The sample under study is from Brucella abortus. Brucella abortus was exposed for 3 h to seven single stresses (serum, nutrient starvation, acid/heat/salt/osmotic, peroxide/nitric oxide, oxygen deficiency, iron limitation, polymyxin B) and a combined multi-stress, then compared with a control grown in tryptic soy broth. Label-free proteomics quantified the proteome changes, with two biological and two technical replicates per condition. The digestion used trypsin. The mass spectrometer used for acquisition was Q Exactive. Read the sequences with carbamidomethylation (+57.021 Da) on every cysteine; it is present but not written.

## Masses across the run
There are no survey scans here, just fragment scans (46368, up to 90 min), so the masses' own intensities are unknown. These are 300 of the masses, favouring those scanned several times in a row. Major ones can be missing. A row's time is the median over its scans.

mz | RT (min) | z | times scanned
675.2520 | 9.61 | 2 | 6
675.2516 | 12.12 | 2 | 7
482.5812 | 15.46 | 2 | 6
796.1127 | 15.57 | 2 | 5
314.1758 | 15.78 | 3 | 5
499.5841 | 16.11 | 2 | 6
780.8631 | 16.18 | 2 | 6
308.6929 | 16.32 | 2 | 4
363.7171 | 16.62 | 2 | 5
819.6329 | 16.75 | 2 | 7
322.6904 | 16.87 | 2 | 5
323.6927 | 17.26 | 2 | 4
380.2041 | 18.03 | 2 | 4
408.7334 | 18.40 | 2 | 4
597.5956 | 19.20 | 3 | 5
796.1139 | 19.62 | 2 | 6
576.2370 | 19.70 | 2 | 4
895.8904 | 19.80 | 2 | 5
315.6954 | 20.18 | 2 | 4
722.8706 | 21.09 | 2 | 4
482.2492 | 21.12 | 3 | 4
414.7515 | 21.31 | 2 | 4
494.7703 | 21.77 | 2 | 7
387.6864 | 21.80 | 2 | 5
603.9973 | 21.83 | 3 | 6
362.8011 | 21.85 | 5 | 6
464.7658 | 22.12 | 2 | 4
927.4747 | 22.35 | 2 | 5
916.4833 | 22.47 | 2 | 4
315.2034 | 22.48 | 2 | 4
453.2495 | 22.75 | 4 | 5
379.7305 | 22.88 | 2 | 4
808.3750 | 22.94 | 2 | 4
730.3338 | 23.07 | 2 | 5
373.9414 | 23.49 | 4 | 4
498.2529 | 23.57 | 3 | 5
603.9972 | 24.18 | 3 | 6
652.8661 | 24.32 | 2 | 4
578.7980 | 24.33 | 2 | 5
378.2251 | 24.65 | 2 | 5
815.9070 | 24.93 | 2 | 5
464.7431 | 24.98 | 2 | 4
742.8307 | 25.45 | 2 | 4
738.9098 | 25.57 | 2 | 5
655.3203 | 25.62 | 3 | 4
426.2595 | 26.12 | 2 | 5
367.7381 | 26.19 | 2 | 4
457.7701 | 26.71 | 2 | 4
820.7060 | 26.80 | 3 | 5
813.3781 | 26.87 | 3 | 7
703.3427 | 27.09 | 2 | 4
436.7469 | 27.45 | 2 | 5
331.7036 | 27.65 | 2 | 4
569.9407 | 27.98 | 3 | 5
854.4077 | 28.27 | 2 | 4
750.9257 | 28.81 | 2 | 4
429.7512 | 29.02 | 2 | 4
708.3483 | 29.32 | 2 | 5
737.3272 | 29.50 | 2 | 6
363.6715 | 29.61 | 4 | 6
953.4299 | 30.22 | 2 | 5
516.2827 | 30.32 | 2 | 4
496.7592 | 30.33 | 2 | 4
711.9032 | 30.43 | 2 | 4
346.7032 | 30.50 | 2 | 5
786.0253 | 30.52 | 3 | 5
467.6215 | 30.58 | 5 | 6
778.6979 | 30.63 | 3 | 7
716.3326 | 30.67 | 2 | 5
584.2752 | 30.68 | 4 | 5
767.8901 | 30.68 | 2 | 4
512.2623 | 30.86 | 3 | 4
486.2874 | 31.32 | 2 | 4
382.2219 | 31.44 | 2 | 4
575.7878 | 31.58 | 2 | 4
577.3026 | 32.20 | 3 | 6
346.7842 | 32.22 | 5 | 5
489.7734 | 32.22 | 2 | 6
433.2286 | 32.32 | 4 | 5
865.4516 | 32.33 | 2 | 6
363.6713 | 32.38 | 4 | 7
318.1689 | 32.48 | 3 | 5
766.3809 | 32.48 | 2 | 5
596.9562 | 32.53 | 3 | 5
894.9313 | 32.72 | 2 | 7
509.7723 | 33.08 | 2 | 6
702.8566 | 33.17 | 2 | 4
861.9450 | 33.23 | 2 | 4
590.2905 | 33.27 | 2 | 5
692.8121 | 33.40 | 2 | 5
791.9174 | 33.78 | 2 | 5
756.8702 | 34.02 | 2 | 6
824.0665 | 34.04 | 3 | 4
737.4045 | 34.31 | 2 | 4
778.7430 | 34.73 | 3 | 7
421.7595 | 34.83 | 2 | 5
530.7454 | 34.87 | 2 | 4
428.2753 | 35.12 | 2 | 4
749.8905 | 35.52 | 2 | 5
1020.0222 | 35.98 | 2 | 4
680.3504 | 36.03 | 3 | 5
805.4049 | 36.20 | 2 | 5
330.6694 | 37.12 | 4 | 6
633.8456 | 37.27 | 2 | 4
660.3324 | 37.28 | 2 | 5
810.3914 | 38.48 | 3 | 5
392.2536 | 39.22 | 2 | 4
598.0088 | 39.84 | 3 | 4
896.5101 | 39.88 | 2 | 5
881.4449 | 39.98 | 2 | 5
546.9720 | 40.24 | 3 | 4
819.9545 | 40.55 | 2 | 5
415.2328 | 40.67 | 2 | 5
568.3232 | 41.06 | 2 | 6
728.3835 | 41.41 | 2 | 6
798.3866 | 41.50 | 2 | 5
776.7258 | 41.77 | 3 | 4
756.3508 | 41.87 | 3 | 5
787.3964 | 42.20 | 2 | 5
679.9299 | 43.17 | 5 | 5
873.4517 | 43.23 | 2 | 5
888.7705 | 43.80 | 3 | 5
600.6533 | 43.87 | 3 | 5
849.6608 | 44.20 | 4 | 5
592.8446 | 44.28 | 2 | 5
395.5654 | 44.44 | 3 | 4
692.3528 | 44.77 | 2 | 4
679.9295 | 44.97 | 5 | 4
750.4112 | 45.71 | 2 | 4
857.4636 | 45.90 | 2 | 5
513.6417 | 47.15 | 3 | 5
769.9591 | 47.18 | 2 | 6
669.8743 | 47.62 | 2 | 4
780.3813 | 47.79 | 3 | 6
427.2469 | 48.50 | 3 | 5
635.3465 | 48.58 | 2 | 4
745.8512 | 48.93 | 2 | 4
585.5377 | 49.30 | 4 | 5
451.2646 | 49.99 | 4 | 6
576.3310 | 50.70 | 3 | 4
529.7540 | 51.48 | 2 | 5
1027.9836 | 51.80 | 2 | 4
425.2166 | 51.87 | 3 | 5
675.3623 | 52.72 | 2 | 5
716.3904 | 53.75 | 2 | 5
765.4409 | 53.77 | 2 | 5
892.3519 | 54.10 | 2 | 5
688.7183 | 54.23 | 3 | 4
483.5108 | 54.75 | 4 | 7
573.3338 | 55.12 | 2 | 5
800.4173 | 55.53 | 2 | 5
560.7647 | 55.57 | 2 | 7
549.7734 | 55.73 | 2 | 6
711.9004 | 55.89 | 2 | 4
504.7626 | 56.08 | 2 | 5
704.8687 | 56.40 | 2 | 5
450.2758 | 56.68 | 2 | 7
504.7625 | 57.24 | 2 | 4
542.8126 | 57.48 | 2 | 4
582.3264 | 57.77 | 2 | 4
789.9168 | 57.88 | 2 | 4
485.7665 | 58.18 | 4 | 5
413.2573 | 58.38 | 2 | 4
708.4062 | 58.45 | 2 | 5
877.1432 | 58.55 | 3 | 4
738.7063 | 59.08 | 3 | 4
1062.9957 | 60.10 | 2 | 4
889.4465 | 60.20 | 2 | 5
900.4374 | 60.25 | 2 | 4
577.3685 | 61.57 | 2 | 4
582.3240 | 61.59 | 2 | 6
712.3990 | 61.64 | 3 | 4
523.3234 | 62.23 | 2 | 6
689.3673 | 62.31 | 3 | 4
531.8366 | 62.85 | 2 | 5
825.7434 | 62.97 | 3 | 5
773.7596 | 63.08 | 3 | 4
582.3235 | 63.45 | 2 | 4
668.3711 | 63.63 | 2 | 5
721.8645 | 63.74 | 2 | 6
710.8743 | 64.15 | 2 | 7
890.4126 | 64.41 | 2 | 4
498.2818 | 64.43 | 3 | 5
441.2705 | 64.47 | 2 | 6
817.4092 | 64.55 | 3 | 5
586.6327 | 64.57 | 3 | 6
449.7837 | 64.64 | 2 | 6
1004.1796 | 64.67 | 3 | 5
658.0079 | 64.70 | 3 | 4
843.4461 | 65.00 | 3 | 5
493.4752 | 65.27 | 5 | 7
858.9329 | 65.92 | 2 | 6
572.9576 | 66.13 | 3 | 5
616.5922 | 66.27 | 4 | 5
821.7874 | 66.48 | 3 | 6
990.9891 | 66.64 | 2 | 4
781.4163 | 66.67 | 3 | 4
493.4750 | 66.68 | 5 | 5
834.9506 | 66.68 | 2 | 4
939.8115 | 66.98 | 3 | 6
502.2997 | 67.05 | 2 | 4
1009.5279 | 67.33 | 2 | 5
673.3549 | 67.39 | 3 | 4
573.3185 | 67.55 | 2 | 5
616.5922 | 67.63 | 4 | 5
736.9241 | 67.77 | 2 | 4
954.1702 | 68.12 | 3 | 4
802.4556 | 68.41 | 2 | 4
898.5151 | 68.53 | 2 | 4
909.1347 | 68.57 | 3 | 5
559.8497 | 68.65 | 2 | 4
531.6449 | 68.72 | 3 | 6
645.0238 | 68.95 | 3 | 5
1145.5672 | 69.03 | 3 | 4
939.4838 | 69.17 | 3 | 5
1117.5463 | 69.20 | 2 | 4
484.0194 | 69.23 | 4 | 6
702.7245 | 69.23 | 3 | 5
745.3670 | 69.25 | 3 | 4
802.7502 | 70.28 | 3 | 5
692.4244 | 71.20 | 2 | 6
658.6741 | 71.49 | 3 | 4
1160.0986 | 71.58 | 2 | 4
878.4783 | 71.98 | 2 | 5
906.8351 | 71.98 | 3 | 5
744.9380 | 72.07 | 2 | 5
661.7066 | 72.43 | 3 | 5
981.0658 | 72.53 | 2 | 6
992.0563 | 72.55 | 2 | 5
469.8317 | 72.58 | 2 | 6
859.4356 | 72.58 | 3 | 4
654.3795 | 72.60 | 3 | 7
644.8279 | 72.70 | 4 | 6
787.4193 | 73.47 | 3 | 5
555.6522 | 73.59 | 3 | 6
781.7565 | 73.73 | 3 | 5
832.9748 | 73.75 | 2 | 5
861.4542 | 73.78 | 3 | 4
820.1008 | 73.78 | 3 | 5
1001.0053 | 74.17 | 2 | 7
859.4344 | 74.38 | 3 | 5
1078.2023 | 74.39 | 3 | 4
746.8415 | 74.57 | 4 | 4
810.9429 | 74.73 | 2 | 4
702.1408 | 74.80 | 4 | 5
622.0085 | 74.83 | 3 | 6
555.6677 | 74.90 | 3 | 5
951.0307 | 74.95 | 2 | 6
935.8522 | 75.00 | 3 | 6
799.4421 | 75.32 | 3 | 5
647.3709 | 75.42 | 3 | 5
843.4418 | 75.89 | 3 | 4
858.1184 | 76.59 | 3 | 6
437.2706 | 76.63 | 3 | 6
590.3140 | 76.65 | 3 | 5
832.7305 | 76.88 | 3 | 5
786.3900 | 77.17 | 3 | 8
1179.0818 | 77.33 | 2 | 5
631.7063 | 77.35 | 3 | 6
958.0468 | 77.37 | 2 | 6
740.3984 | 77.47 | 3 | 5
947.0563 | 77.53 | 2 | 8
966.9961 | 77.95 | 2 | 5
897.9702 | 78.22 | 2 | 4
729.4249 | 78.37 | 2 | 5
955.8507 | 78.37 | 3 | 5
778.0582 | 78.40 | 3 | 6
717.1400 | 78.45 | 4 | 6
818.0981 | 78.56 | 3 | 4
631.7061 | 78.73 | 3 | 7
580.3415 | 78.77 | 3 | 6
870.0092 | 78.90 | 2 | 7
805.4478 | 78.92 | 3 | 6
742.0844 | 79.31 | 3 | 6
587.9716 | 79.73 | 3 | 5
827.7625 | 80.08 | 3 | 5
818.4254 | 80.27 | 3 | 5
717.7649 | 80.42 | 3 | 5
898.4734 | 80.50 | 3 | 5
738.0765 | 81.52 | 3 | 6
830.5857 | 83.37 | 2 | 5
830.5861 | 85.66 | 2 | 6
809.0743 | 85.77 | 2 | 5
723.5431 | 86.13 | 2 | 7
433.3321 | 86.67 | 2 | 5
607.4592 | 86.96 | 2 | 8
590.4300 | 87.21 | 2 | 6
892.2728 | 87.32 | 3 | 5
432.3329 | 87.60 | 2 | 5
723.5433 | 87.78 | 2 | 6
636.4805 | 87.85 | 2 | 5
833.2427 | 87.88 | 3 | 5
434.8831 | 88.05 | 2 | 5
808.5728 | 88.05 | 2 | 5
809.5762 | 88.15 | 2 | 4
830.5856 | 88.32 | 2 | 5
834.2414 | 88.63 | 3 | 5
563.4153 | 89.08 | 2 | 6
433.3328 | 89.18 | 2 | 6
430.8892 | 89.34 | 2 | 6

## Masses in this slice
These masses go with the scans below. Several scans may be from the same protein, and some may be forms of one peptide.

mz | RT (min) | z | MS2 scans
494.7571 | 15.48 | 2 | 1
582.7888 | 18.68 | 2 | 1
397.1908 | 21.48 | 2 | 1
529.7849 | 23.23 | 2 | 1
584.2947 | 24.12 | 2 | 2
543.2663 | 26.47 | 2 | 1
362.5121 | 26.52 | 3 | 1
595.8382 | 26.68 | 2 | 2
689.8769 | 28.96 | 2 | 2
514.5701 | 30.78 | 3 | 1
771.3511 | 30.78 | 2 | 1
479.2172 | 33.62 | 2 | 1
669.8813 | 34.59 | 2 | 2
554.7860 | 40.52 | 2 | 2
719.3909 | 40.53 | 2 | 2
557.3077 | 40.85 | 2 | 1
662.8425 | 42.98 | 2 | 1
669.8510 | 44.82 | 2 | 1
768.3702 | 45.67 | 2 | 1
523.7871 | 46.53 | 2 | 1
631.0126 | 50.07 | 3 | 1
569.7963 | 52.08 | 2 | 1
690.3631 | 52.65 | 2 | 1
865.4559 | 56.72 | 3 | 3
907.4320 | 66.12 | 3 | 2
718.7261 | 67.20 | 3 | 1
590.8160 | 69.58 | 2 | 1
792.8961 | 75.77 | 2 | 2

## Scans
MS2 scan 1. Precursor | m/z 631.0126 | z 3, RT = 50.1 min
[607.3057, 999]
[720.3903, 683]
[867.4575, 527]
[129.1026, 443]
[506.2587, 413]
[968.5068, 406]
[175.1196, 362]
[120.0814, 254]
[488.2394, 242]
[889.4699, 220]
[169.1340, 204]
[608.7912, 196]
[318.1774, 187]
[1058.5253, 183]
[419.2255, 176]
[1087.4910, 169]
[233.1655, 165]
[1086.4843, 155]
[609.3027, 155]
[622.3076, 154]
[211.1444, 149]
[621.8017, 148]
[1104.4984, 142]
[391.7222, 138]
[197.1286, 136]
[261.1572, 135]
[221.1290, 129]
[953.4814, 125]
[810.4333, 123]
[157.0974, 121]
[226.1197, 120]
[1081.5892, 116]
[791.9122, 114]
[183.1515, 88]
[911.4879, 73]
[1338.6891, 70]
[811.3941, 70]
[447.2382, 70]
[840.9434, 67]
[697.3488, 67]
Annotation: 120.08 F immonium, 129.10 y1-18, 169.13 int. PV-28, 183.15 a2, 197.13 int. PV, 211.14 b2, 261.16 y2, 318.18 y3, 419.23 y4, 506.26 y5, 607.31 y6, 697.35 int. PVDKEQ, 720.39 y7, 810.43 b7, 840.94 y15^2, 867.46 y8, 889.47 y16^2, 968.51 y9, 1081.59 y10, 1338.69 y12
Suggested sequence: LPVDKEQLTFITSTGNK (confidence 0.99)

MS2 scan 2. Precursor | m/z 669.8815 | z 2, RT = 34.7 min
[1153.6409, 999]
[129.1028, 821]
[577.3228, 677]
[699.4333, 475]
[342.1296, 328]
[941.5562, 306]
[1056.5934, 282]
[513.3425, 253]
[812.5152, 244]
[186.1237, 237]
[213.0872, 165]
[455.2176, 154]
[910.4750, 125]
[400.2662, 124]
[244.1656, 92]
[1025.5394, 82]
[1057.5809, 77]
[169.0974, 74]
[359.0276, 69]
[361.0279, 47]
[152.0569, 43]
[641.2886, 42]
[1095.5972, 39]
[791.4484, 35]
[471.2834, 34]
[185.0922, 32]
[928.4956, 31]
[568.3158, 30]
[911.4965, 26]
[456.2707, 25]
Annotation: 129.10 y1-18, 169.10 b2-17, 185.09 int. PD-28, 186.12 b2, 213.09 int. PD, 244.17 y2, 342.13 int. PDE, 400.27 y3, 455.22 int. PDEL, 456.27 int. WIR, 471.28 y7^2, 568.32 y9-18^2, 577.32 y9^2, 699.43 y5, 812.52 y6, 941.56 y7, 1056.59 y8, 1095.60 b9, 1153.64 y9
Suggested sequence: GKPDELWIRPK (confidence 0.99)

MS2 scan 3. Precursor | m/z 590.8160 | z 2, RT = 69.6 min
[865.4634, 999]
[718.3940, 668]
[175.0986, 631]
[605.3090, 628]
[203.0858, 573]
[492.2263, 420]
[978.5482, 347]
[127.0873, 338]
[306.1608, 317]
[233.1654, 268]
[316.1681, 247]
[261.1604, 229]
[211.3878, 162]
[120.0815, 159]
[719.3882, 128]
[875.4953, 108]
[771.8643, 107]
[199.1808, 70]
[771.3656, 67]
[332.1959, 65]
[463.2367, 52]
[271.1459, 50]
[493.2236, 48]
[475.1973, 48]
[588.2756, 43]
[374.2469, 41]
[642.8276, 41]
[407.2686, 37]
Annotation: 120.08 F immonium, 203.09 b2, 233.17 int. IF-28, 261.16 int. IF, 306.16 y2, 316.17 b3, 374.25 int. IFI, 463.24 b4, 475.20 y4-17, 492.23 y4, 605.31 y5, 718.39 y6, 865.46 y7, 978.55 y8
Suggested sequence: AMIFILGEMR (confidence 0.99)

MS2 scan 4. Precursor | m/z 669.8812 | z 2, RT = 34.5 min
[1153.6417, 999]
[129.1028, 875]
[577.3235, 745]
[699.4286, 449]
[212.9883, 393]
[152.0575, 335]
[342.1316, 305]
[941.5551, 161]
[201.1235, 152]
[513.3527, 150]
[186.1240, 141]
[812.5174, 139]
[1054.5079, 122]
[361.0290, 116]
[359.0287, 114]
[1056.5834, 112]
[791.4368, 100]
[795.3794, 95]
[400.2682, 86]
The same precursor as scan 2 and at about the same time. Shared peaks include that scan's b2, y3, y5, y6, y7, y8, y9 and y9^2.
Annotation: 129.10 y1-18, 186.12 b2, 342.13 int. PDE, 400.27 y3, 513.35 y4, 577.32 y9^2, 699.43 y5, 812.52 y6, 941.56 y7, 1056.58 y8, 1153.64 y9
Suggested sequence: GKPDELWIRPK (confidence 0.99)

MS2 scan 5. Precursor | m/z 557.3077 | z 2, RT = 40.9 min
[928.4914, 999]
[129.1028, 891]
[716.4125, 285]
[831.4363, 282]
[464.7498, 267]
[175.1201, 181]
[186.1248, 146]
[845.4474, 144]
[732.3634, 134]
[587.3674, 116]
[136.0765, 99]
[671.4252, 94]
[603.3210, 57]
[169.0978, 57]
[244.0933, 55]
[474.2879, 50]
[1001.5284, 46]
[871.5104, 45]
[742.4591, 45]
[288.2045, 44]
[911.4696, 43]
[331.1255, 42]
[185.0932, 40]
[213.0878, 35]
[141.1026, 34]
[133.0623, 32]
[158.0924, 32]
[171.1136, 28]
Against scan 4, this peptide measures about 225.15 Da lighter. Shared peaks include that scan's b2. Moved by the same mass: that scan's y3 to 175.12 (y1 here), y4 to 288.20 (y2 here), y5 to 474.29 (y3 here), y6 to 587.37 (y4 here), y7 to 716.41 (y5 here).
Annotation: 158.09 y1-17, 169.10 b2-17, 175.12 y1, 185.09 int. PD-28, 186.12 b2, 213.09 int. PD, 288.20 y2, 464.75 y7^2, 474.29 y3, 587.37 y4, 716.41 y5, 831.44 y6, 911.47 y7-17, 928.49 y7
Suggested sequence: GKPDELWIR (confidence 0.99)

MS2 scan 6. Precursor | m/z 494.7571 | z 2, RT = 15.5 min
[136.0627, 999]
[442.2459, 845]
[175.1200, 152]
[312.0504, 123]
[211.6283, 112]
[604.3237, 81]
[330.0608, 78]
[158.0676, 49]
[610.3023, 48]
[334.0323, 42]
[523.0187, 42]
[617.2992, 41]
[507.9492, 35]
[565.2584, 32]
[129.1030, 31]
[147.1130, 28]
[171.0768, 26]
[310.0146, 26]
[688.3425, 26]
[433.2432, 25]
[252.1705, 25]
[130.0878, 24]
Annotation: -
Suggested sequence: none found

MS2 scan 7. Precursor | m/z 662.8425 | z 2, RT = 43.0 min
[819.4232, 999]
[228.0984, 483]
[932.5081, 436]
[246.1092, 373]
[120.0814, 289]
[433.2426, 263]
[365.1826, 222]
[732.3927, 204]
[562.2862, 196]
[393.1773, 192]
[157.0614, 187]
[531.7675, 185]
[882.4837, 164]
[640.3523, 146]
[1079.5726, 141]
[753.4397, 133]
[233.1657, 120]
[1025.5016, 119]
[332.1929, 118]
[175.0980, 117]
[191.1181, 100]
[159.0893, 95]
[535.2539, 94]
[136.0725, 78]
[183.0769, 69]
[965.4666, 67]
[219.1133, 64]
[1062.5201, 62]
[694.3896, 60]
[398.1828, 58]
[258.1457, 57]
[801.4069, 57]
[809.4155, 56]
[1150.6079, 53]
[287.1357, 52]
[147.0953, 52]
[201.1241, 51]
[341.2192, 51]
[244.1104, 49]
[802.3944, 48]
Annotation: 120.08 F immonium, 157.06 b2-18, 191.12 int. AF-28, 201.12 int. IS, 219.11 int. AF, 228.10 b3-18, 246.11 b3, 258.15 y2-17, 287.14 int. TGQ, 332.19 y3, 365.18 a4, 393.18 b4, 433.24 y4, 562.29 y5, 732.39 y7, 801.41 y8-18, 802.39 y8-17, 819.42 y8, 932.51 y9, 1079.57 y10, 1150.61 y11
Suggested sequence: SSAFISAVETGQK (confidence 0.99)

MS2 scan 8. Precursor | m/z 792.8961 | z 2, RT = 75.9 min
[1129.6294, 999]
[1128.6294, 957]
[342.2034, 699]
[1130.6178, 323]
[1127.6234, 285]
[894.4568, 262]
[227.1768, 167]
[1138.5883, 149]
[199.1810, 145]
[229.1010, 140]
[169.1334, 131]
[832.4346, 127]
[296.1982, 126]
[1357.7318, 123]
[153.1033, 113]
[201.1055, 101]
Annotation: 201.11 b2-18, 894.46 y8, 1138.59 y10
Suggested sequence: FAPMMLALYDAVDK (confidence 0.60) / something unlisted (confidence 0.40)

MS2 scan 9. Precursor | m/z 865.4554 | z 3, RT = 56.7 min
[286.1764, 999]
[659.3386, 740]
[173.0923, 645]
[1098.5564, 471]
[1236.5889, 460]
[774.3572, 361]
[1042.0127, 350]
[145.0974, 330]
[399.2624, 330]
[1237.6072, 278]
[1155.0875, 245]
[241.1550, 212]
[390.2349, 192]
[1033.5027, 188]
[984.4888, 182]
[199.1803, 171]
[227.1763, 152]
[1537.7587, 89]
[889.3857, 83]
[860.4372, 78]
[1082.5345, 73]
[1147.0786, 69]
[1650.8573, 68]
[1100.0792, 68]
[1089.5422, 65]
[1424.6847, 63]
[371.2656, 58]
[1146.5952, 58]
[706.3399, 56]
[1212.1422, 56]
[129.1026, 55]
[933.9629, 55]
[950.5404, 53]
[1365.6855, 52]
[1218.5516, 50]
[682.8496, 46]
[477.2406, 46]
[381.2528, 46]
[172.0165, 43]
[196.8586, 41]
Annotation: -
Suggested sequence: unknown

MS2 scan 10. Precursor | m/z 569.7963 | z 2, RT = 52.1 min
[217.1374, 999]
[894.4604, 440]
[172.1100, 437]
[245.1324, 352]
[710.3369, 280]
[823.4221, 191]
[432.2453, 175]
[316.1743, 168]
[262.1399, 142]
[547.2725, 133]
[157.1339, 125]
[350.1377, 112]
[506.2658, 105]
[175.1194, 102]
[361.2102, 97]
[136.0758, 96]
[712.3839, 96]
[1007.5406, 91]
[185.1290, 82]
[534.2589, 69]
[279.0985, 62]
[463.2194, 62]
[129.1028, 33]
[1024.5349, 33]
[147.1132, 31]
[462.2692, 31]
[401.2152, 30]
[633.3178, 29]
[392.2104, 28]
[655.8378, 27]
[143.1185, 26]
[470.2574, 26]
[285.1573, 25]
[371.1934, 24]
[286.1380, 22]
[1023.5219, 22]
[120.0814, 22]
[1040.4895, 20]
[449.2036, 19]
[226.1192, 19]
Annotation: 129.10 y1-18, 136.08 Y immonium, 147.11 y1, 157.13 int. LA-28, 185.13 int. LA, 217.14 a2, 245.13 b2, 262.14 y2, 279.10 int. YD, 286.14 int. DAV, 350.14 int. YDA, 361.21 y3, 432.25 y4, 449.20 int. YDAV, 463.22 int. ALYD, 547.27 y5, 710.34 y6, 823.42 y7, 894.46 y8, 1007.54 y9
Suggested sequence: MLALYDAVDK (confidence 0.99)

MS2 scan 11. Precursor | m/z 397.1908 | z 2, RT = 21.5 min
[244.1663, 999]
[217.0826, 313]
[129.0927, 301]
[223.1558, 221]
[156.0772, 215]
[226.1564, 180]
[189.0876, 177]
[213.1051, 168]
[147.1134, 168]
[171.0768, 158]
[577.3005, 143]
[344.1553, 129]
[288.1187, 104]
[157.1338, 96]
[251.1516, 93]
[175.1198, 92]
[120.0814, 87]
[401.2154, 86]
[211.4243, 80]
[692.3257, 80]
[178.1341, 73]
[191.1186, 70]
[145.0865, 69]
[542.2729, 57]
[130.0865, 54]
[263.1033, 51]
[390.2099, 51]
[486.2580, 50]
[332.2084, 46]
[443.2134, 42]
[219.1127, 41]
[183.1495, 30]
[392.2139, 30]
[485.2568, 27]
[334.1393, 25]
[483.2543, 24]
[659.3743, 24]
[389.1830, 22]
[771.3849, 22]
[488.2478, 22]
Annotation: 120.08 F immonium, 130.09 y1-17, 147.11 y1, 189.09 a2, 191.12 int. AF-28, 217.08 b2, 219.11 int. AF, 226.16 y2-18, 244.17 y2, 263.10 int. FD, 288.12 b3, 334.14 int. DAF, 488.25 y4-18, 577.30 y5, 692.33 y6
Suggested sequence: TDAFDPK (confidence 0.99)

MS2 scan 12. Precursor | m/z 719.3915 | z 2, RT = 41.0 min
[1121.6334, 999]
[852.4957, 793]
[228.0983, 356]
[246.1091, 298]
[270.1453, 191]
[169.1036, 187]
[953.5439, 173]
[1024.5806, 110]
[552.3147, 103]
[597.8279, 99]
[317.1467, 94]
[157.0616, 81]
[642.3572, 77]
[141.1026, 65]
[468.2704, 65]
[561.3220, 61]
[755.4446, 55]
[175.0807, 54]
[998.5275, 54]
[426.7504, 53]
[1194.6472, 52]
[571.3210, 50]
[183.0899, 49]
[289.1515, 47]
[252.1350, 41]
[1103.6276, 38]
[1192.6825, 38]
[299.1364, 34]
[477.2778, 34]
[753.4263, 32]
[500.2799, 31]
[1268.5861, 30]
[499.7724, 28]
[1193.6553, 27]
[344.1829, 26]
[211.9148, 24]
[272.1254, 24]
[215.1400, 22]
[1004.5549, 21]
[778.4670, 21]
Annotation: 157.06 b2-18, 228.10 b3-18, 246.11 b3, 252.14 int. PAT-18, 270.15 int. PAT, 289.15 a4, 299.14 b4-18, 317.15 b4, 344.18 y3, 426.75 y8^2, 468.27 y9-18^2, 477.28 y9^2, 500.28 y4, 552.31 y11-18^2, 561.32 y11^2, 571.32 y5, 642.36 y6, 755.44 y7, 852.50 y8, 953.54 y9, 1024.58 y10, 1103.63 y11-18, 1121.63 y11, 1192.68 y12
Suggested sequence: SSAAPATPLAARPEV (confidence 0.99)

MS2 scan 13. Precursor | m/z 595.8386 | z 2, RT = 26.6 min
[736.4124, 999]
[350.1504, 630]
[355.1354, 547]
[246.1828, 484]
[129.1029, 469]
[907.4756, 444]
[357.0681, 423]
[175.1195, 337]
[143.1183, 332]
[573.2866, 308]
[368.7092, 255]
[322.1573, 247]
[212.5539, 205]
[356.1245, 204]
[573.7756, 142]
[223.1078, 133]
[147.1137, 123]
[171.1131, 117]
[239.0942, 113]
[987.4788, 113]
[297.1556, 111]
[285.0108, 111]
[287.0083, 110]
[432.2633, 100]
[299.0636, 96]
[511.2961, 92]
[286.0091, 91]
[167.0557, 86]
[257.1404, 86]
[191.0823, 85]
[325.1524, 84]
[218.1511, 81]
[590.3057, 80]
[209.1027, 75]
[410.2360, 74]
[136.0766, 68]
Annotation: 129.10 y1-18, 143.12 a2, 147.11 y1, 171.11 b2, 218.15 y2, 368.71 y7^2, 511.30 y5, 590.31 int. PQGVHA, 736.41 y7, 907.48 y9
Suggested sequence: GLLGNPQGVHAK (confidence 0.99)

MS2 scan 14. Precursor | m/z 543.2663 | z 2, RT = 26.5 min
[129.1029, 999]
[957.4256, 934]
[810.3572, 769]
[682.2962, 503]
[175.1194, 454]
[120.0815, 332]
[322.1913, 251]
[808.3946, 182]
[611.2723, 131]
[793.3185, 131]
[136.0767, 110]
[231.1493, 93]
Annotation: 120.08 F immonium, 175.12 y1, 322.19 y2, 611.27 y4, 682.30 y5, 793.32 y6-17, 810.36 y6, 957.43 y7
Suggested sequence: KFQACEFR (confidence 0.99)

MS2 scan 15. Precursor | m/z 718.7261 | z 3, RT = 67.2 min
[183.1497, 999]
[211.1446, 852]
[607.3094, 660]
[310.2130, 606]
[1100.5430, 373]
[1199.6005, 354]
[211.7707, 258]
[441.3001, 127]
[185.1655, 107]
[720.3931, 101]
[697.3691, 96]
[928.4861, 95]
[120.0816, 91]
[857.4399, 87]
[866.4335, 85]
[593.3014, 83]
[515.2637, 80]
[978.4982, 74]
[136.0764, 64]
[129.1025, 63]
Annotation: 120.08 F immonium, 129.10 y1-18, 136.08 Y immonium, 183.15 a2, 211.14 b2, 310.21 b3, 607.31 y5, 720.39 y6, 857.44 y7, 866.43 y17^2, 928.49 y8, 1100.54 y10, 1199.60 y11
Suggested sequence: PIVIFGAGSIVGDAHLPAYEK (confidence 0.90)

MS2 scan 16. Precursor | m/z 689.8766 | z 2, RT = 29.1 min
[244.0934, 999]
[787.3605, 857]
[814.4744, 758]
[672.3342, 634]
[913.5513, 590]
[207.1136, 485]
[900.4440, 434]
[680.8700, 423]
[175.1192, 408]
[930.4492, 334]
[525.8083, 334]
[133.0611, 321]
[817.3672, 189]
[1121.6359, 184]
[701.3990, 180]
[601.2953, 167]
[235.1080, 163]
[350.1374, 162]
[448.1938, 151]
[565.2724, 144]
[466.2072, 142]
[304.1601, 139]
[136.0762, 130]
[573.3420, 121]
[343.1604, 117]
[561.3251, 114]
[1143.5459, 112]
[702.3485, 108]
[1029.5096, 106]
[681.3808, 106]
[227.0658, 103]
Annotation: 175.12 y1, 448.19 b4-18, 466.21 b4, 525.81 y9^2, 561.33 y10^2, 565.27 b5, 573.34 y5, 680.87 parent-18^2, 701.40 y6, 814.47 y7, 913.55 y8, 1121.64 y10
Suggested sequence: EQAHVIQGEVIR (confidence 0.99)

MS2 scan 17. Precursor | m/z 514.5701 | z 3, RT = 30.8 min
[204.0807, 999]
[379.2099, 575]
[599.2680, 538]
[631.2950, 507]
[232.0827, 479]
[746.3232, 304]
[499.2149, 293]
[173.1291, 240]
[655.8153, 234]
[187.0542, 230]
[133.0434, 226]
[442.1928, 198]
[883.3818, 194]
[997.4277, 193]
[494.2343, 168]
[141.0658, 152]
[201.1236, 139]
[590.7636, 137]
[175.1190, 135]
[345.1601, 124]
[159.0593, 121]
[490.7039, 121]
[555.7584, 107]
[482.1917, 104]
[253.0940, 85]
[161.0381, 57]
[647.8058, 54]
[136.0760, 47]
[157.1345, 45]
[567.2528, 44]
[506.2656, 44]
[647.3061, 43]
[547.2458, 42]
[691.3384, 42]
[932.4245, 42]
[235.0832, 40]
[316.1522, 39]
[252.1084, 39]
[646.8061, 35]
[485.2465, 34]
Annotation: 133.04 a1, 173.13 int. LS-28, 175.12 y1, 201.12 int. LS, 204.08 a2, 252.11 int. NH, 253.09 int. HD, 316.15 y5^2, 345.16 b3, 379.21 y3, 442.19 y7^2, 490.70 y8-17^2, 494.23 y4, 499.21 y8^2, 547.25 y9-17^2, 555.76 y9^2, 590.76 y10-17^2, 599.27 y10^2, 631.30 y5, 646.81 y11-18^2, 647.31 y11-17^2, 647.81 y11-17^2 iso1, 655.82 y11^2, 691.34 y12^2, 746.32 y6, 883.38 y7, 997.43 y8
Suggested sequence: CALSINHDHDFGR (confidence 0.99)

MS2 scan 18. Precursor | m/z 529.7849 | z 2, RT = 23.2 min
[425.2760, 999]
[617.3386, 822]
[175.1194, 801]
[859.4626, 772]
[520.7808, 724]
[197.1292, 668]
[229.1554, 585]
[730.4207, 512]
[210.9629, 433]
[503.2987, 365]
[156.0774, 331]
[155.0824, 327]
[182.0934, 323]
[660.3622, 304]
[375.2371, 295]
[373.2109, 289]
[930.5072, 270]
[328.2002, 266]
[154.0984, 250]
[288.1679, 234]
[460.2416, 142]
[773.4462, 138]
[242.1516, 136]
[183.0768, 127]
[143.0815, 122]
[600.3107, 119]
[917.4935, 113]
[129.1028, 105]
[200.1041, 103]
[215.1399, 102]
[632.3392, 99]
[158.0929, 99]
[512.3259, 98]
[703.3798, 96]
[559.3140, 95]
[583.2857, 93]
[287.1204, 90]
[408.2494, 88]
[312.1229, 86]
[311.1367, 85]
Annotation: 158.09 y1-17, 175.12 y1, 182.09 b2-18, 183.08 b2-17, 200.10 b2, 311.14 b3-18, 312.12 b3-17, 375.24 y3, 503.30 y4, 520.78 parent-18^2, 600.31 y5-17, 617.34 y5, 730.42 y6, 859.46 y7, 930.51 y8
Suggested sequence: QAELNQSIR (confidence 0.99)

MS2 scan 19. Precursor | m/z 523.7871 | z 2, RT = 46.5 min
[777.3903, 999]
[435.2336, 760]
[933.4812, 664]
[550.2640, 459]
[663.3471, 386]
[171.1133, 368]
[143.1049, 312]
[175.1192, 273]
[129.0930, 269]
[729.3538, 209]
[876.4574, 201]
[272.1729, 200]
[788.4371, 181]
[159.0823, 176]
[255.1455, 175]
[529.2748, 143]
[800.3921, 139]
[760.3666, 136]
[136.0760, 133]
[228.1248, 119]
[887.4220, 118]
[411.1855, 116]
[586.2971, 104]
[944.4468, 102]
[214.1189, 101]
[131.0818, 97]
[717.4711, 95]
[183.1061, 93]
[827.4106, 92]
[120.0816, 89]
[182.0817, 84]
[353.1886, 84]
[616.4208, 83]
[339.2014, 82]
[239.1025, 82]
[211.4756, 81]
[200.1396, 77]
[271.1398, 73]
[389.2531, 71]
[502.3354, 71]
Annotation: 136.08 Y immonium, 171.11 b2, 175.12 y1, 214.12 int. VN, 255.15 y2-17, 271.14 int. GVN, 272.17 y2, 435.23 y3, 550.26 y4, 663.35 y5, 760.37 y6-17, 777.39 y6, 876.46 y7, 933.48 y8
Suggested sequence: LGVNLDYPR (confidence 0.99)

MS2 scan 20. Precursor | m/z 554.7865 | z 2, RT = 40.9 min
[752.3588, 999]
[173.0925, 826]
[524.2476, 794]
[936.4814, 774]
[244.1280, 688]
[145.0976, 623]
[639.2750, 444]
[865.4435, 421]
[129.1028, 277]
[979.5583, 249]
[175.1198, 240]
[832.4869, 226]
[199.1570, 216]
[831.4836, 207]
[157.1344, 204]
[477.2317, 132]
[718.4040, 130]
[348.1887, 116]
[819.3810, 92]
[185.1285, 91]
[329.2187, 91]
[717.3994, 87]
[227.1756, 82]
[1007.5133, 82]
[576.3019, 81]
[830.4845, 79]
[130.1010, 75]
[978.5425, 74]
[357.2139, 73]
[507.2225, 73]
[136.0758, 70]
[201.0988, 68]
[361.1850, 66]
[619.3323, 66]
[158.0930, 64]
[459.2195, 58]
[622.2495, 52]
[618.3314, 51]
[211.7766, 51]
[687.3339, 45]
Annotation: 136.08 Y immonium, 145.10 a2, 157.13 int. AI-28, 158.09 y1-17, 173.09 b2, 175.12 y1, 185.13 int. AI, 227.18 int. IL, 244.13 b3, 329.22 a4, 357.21 b4, 361.19 y3, 507.22 y4-17, 524.25 y4, 622.25 y5-17, 639.28 y5, 752.36 y6, 865.44 y7, 936.48 y8, 1007.51 y9
Suggested sequence: TAAILDYGER (confidence 0.99)

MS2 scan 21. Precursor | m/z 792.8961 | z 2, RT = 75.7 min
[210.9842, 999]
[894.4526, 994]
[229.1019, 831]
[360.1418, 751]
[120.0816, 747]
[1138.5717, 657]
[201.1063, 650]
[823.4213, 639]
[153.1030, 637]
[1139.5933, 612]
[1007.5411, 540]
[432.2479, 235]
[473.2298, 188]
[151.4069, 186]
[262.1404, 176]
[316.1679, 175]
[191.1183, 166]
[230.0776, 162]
Compared with scan 10, this peptide measures about 446.20 Da heavier. Shared peaks include that scan's y2, y4, y7, y8 and y9.
Annotation: 120.08 F immonium, 191.12 a2, 201.11 int. PM-28, 229.10 int. PM, 262.14 y2, 316.17 b3, 360.14 int. PMM, 432.25 y4, 473.23 int. PMML, 823.42 y7, 894.45 y8, 1007.54 y9, 1138.57 y10
Suggested sequence: FAPMMLALYDAVDK (confidence 0.99)

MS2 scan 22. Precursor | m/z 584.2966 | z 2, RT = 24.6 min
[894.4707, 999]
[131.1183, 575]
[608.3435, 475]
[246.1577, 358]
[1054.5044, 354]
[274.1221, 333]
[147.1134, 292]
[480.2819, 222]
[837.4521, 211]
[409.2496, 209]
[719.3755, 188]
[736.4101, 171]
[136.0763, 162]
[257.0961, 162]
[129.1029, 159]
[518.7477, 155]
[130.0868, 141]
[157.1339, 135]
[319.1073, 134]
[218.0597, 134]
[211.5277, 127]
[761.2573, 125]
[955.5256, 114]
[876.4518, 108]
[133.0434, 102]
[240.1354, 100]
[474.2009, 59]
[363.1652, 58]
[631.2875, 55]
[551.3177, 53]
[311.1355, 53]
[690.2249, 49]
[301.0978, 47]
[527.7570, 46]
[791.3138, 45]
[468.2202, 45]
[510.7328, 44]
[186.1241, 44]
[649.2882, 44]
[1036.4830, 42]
Annotation: 129.10 y1-18, 130.09 y1-17, 133.04 C(cam) immonium, 136.08 Y immonium, 147.11 y1, 218.06 int. CG, 274.12 b2, 301.10 int. CGT-18, 319.11 int. CGT, 363.17 int. GAAY, 409.25 y3, 480.28 y4, 518.75 y10-18^2, 527.76 y10^2, 551.32 y5, 608.34 y6, 719.38 y7-17, 736.41 y7, 837.45 y8, 876.45 y9-18, 894.47 y9, 1036.48 y10-18, 1054.50 y10
Suggested sequence: ICGTQGAAYVK (confidence 0.99)

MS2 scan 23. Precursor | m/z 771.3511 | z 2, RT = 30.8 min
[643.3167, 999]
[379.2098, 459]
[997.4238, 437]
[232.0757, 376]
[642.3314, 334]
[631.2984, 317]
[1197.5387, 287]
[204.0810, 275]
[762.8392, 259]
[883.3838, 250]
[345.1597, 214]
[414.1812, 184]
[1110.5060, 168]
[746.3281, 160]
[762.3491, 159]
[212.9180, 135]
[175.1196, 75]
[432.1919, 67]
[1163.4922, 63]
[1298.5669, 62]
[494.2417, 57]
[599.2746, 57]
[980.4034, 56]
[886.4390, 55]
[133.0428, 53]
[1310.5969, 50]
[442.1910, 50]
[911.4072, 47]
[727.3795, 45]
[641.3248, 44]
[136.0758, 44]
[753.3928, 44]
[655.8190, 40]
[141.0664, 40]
Same neutral mass as scan 17, in a different charge state and at about the same time. Recurring here: scan 17's y4, y5, y6, y7, y7^2, y8, y10^2 and y11^2.
Annotation: 133.04 a1, 175.12 y1, 204.08 a2, 232.08 b2, 345.16 b3, 379.21 y3, 414.18 b4-18, 432.19 b4, 442.19 y7^2, 494.24 y4, 599.27 y10^2, 631.30 y5, 655.82 y11^2, 746.33 y6, 762.35 parent-18^2, 762.84 parent-17^2, 883.38 y7, 911.41 b8, 980.40 y8-17, 997.42 y8, 1110.51 y9, 1163.49 b10, 1197.54 y10
Suggested sequence: CALSINHDHDFGR (confidence 0.99)

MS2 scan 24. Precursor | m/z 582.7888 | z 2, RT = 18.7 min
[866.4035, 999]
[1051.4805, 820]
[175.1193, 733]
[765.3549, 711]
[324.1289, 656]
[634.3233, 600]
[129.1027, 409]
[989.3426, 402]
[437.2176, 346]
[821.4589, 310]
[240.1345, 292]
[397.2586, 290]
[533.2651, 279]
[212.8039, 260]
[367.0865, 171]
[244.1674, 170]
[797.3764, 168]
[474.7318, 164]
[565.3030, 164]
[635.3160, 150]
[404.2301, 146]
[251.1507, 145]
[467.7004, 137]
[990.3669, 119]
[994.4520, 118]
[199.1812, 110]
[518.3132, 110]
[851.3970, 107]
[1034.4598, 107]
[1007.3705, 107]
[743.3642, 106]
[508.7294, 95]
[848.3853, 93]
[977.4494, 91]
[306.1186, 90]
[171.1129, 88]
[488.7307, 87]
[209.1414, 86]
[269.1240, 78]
Annotation: 171.11 b2, 175.12 y1, 404.23 y3, 488.73 y8-18^2, 533.27 y4, 634.32 y5, 765.35 y6, 848.39 y7-18, 866.40 y7, 977.45 y8-17, 994.45 y8, 1034.46 y9-17, 1051.48 y9
Suggested sequence: IGQTMTEQTR (confidence 0.99)

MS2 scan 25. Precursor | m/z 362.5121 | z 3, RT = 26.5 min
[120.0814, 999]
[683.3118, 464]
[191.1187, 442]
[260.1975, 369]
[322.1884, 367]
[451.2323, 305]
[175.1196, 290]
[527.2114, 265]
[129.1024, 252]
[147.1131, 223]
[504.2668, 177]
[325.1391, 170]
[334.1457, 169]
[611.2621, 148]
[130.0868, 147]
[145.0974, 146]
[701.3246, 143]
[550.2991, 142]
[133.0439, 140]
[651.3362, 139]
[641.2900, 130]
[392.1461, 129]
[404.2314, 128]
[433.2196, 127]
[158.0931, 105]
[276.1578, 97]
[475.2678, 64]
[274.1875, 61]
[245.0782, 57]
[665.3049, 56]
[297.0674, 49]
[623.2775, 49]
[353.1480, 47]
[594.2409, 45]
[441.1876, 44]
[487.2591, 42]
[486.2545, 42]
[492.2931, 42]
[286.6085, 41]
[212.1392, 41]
The same neutral mass as scan 14, at another charge and at about the same time. The peaks in common include that scan's y1, y2 and y4.
Annotation: 120.08 F immonium, 133.04 C(cam) immonium, 158.09 y1-17, 175.12 y1, 322.19 y2, 404.23 b3, 433.22 y3-18, 451.23 y3, 475.27 b4, 594.24 y4-17, 611.26 y4
Suggested sequence: KFQACEFR (confidence 0.99)

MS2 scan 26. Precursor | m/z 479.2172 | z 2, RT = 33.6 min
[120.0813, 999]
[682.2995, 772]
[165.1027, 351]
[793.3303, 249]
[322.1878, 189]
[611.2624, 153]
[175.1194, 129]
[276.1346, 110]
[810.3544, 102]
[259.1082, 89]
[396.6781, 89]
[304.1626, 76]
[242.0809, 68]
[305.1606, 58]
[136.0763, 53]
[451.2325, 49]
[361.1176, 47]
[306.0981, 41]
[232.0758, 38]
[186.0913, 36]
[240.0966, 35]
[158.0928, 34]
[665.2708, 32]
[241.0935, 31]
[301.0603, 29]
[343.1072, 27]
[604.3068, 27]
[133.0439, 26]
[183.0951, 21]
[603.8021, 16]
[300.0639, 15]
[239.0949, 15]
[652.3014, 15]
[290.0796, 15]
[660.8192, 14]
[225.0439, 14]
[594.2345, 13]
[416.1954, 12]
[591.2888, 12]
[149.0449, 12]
Compared with scan 25, the neutral mass is about 128.09 Da lighter. Shared peaks include that scan's y1, y2, y3 and y4. Moved by the same mass: that scan's b3 to 276.13 (b2 here).
Annotation: 120.08 F immonium, 133.04 C(cam) immonium, 158.09 y1-17, 175.12 y1, 232.08 int. AC, 259.11 b2-17, 276.13 b2, 290.08 int. CE, 305.16 y2-17, 322.19 y2, 343.11 int. ACE-18, 361.12 int. ACE, 396.68 y6-18^2, 451.23 y3, 594.23 y4-17, 611.26 y4, 665.27 y5-17, 682.30 y5, 793.33 y6-17, 810.35 y6
Suggested sequence: FQACEFR (confidence 0.99)

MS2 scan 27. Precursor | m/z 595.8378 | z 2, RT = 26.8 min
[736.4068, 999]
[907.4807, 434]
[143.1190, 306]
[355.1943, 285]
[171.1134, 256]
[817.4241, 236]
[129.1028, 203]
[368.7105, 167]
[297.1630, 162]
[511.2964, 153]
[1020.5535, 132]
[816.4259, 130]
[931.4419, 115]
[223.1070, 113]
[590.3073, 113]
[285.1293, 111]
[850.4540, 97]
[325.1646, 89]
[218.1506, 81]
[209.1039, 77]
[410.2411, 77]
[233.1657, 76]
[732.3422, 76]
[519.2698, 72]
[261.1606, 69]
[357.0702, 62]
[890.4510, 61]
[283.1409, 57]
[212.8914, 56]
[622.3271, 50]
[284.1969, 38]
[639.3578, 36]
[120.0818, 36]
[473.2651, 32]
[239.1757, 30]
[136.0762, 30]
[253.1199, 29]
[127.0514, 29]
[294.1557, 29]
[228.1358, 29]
The same precursor as scan 13 and at about the same time. Recurring here: that scan's b2, y2, y5, y7, y7^2 and y9.
Annotation: 129.10 y1-18, 143.12 a2, 171.11 b2, 209.10 int. HA, 218.15 y2, 283.14 int. PQG, 284.20 b3, 294.16 int. GVH, 368.71 y7^2, 511.30 y5, 519.27 int. PQGVH, 590.31 int. PQGVHA, 622.33 y6-17, 639.36 y6, 736.41 y7, 850.45 y8, 890.45 y9-17, 907.48 y9, 1020.55 y10
Suggested sequence: GLLGNPQGVHAK (confidence 0.99)

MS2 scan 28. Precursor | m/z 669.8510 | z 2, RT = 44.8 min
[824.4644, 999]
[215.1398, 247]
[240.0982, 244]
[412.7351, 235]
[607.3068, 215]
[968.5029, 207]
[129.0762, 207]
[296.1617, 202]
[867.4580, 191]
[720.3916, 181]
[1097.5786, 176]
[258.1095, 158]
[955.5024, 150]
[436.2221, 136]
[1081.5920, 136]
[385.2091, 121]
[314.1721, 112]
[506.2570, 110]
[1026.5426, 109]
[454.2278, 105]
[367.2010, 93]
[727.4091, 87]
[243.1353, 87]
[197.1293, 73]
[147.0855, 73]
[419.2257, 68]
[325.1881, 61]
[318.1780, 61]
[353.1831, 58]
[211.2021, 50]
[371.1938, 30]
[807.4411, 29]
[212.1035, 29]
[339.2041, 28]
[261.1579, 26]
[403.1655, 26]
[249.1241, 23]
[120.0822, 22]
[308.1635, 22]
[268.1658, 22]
Compared with scan 1, this peptide measures about 552.33 Da lighter. Recurring here: scan 1's y3, y4, y5, y6, y7, y8, y9 and y10. Shifted by that mass: that scan's b7 to 258.11 (b2 here).
Annotation: 120.08 F immonium, 240.10 b2-18, 258.11 b2, 261.16 y2, 318.18 y3, 353.18 b3-18, 371.19 b3, 419.23 y4, 454.23 b4-18, 506.26 y5, 607.31 y6, 720.39 y7, 867.46 y8, 968.50 y9, 1081.59 y10
Suggested sequence: EQLTFITSTGNK (confidence 0.99)
Likely also present: EIAAMPPQVEVR (2+), giving 243.14 b2, 314.17 b3, 385.21 b4, 727.41 y6, 824.46 y7, 955.50 y8, 1026.54 y9, 1097.58 y10

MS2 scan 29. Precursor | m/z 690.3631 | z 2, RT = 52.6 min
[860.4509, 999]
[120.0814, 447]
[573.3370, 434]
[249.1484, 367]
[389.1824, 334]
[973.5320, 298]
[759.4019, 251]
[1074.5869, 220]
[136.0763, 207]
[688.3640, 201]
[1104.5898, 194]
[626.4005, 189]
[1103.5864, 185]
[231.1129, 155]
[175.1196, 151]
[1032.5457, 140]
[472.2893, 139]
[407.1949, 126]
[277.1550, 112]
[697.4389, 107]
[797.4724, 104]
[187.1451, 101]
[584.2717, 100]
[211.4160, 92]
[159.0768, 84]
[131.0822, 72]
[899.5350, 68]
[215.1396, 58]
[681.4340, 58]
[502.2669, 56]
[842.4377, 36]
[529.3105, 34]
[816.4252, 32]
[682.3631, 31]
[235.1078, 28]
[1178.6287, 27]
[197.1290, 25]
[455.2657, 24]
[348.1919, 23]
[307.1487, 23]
Annotation: 120.08 F immonium, 131.08 a2, 159.08 b2, 175.12 y1, 187.15 int. TI-28, 197.13 int. TI-18, 215.14 int. TI, 389.18 b4-18, 407.19 b4, 455.27 y4-17, 472.29 y4, 502.27 b5-18, 573.34 y5, 688.36 y6, 759.40 y7, 842.44 y8-18, 860.45 y8, 973.53 y9, 1074.59 y10
Suggested sequence: SAFTITADTPLSR (confidence 0.99)

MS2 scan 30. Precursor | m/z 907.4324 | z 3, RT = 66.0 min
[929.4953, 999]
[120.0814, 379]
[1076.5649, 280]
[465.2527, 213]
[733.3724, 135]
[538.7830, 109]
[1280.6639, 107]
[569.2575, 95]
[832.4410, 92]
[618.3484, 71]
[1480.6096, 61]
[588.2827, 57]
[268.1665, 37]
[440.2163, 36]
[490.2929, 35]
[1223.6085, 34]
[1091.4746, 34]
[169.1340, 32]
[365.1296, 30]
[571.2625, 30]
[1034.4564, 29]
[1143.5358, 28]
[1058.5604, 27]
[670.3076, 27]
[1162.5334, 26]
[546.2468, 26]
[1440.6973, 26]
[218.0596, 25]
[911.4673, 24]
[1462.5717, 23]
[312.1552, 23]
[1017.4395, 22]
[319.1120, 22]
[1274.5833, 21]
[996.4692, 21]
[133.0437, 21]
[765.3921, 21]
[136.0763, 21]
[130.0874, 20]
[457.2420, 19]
Annotation: -
Suggested sequence: unidentified

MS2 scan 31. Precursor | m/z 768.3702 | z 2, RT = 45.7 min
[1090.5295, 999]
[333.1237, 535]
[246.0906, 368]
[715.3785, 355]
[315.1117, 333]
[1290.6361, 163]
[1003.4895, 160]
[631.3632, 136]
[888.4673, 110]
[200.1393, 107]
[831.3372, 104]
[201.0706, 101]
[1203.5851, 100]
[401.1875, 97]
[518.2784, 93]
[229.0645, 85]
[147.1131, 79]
Annotation: 147.11 y1, 229.06 b2-17, 246.09 b2, 315.11 b3-18, 333.12 b3, 518.28 y4, 631.36 y5, 888.47 y7, 1003.49 y8, 1090.53 y9, 1290.64 y11
Suggested sequence: MNSLSDEQLEEIK (confidence 0.99)

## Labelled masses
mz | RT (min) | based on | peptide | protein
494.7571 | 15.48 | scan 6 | unlabelled | -
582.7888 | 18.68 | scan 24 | IGQTMTEQTR | DNA recombination protein RmuC homolog (Q576S8)
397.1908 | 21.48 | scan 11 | TDAFDPK | Oxidoreductase, Gfo/Idh/MocA family (Q57FE1)
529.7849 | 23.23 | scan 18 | QAELNQSIR | DNA recombination protein RmuC homolog (Q576S8)
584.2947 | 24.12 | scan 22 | ICGTQGAAYVK | Oxidoreductase, Gfo/Idh/MocA family (Q57FE1)
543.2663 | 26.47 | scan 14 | KFQACEFR | Oxidoreductase, Gfo/Idh/MocA family (Q57FE1)
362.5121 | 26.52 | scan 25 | KFQACEFR | Oxidoreductase, Gfo/Idh/MocA family (Q57FE1)
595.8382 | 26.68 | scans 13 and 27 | GLLGNPQGVHAK | Oxidoreductase, Gfo/Idh/MocA family (Q57FE1)
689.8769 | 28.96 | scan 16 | EQAHVIQGEVIR | DNA recombination protein RmuC homolog (Q576S8)
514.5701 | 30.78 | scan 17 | CALSINHDHDFGR | Oxidoreductase, Gfo/Idh/MocA family (Q57FE1)
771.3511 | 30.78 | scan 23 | CALSINHDHDFGR | Oxidoreductase, Gfo/Idh/MocA family (Q57FE1)
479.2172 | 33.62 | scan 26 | FQACEFR | Oxidoreductase, Gfo/Idh/MocA family (Q57FE1)
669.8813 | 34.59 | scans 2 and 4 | GKPDELWIRPK | Oxidoreductase, Gfo/Idh/MocA family (Q57FE1)
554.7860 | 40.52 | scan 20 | TAAILDYGER | Oxidoreductase, Gfo/Idh/MocA family (Q57FE1)
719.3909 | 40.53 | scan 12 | SSAAPATPLAARPEV | Oxidoreductase, Gfo/Idh/MocA family (Q57FE1)
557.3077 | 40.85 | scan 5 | GKPDELWIR | Oxidoreductase, Gfo/Idh/MocA family (Q57FE1)
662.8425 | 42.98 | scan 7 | SSAFISAVETGQK | HTH cro/C1-type domain-containing protein (Q57FB6)
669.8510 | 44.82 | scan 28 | EQLTFITSTGNK | DUF192 domain-containing protein (Q57CM9)
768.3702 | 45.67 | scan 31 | MNSLSDEQLEEIK | HTH cro/C1-type domain-containing protein (Q57FB6)
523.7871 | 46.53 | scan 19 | LGVNLDYPR | Oxidoreductase, Gfo/Idh/MocA family (Q57FE1)
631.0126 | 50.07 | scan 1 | LPVDKEQLTFITSTGNK | DUF192 domain-containing protein (Q57CM9)
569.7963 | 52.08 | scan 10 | MLALYDAVDK | Oxidoreductase, Gfo/Idh/MocA family (Q57FE1)
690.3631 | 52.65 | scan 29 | SAFTITADTPLSR | HTH cro/C1-type domain-containing protein (Q57FB6)
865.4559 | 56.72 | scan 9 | unlabelled | -
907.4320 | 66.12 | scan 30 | unlabelled | -
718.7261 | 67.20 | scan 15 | PIVIFGAGSIVGDAHLPAYEK | Oxidoreductase, Gfo/Idh/MocA family (Q57FE1)
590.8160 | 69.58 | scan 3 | AMIFILGEMR | DUF192 domain-containing protein (Q57CM9)
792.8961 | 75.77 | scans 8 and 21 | FAPMMLALYDAVDK | Oxidoreductase, Gfo/Idh/MocA family (Q57FE1)

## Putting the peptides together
- Scans 1, 3 and 28: 3 peptides of DUF192 domain-containing protein (BruAb1_1267, Q57CM9). These scans cover residues 27-43 and 72-81 of its 159 residues.
- Scans 2, 4, 5, 10, 11, 12, 13, 14, 15, 17, 19, 20, 21, 22, 23, 25, 26 and 27: 14 peptides of Oxidoreductase, Gfo/Idh/MocA family (BruAb1_0236, Q57FE1). These scans cover residues 2-8, 22-42, 141-154, 200-211, 225-234, 237-288 and 345-359 of its 359 residues. Scan 8 may belong here too.
- Scans 7, 29 and 31: 3 peptides of HTH cro/C1-type domain-containing protein (BruAb1_0263, Q57FB6). These scans cover residues 30-42, 75-87 and 97-109 of its 118 residues.
- Scans 16, 18 and 24: 3 peptides of DNA recombination protein RmuC homolog (BruAb2_0976, Q576S8). These scans cover residues 93-101, 111-120 and 319-330 of its 407 residues.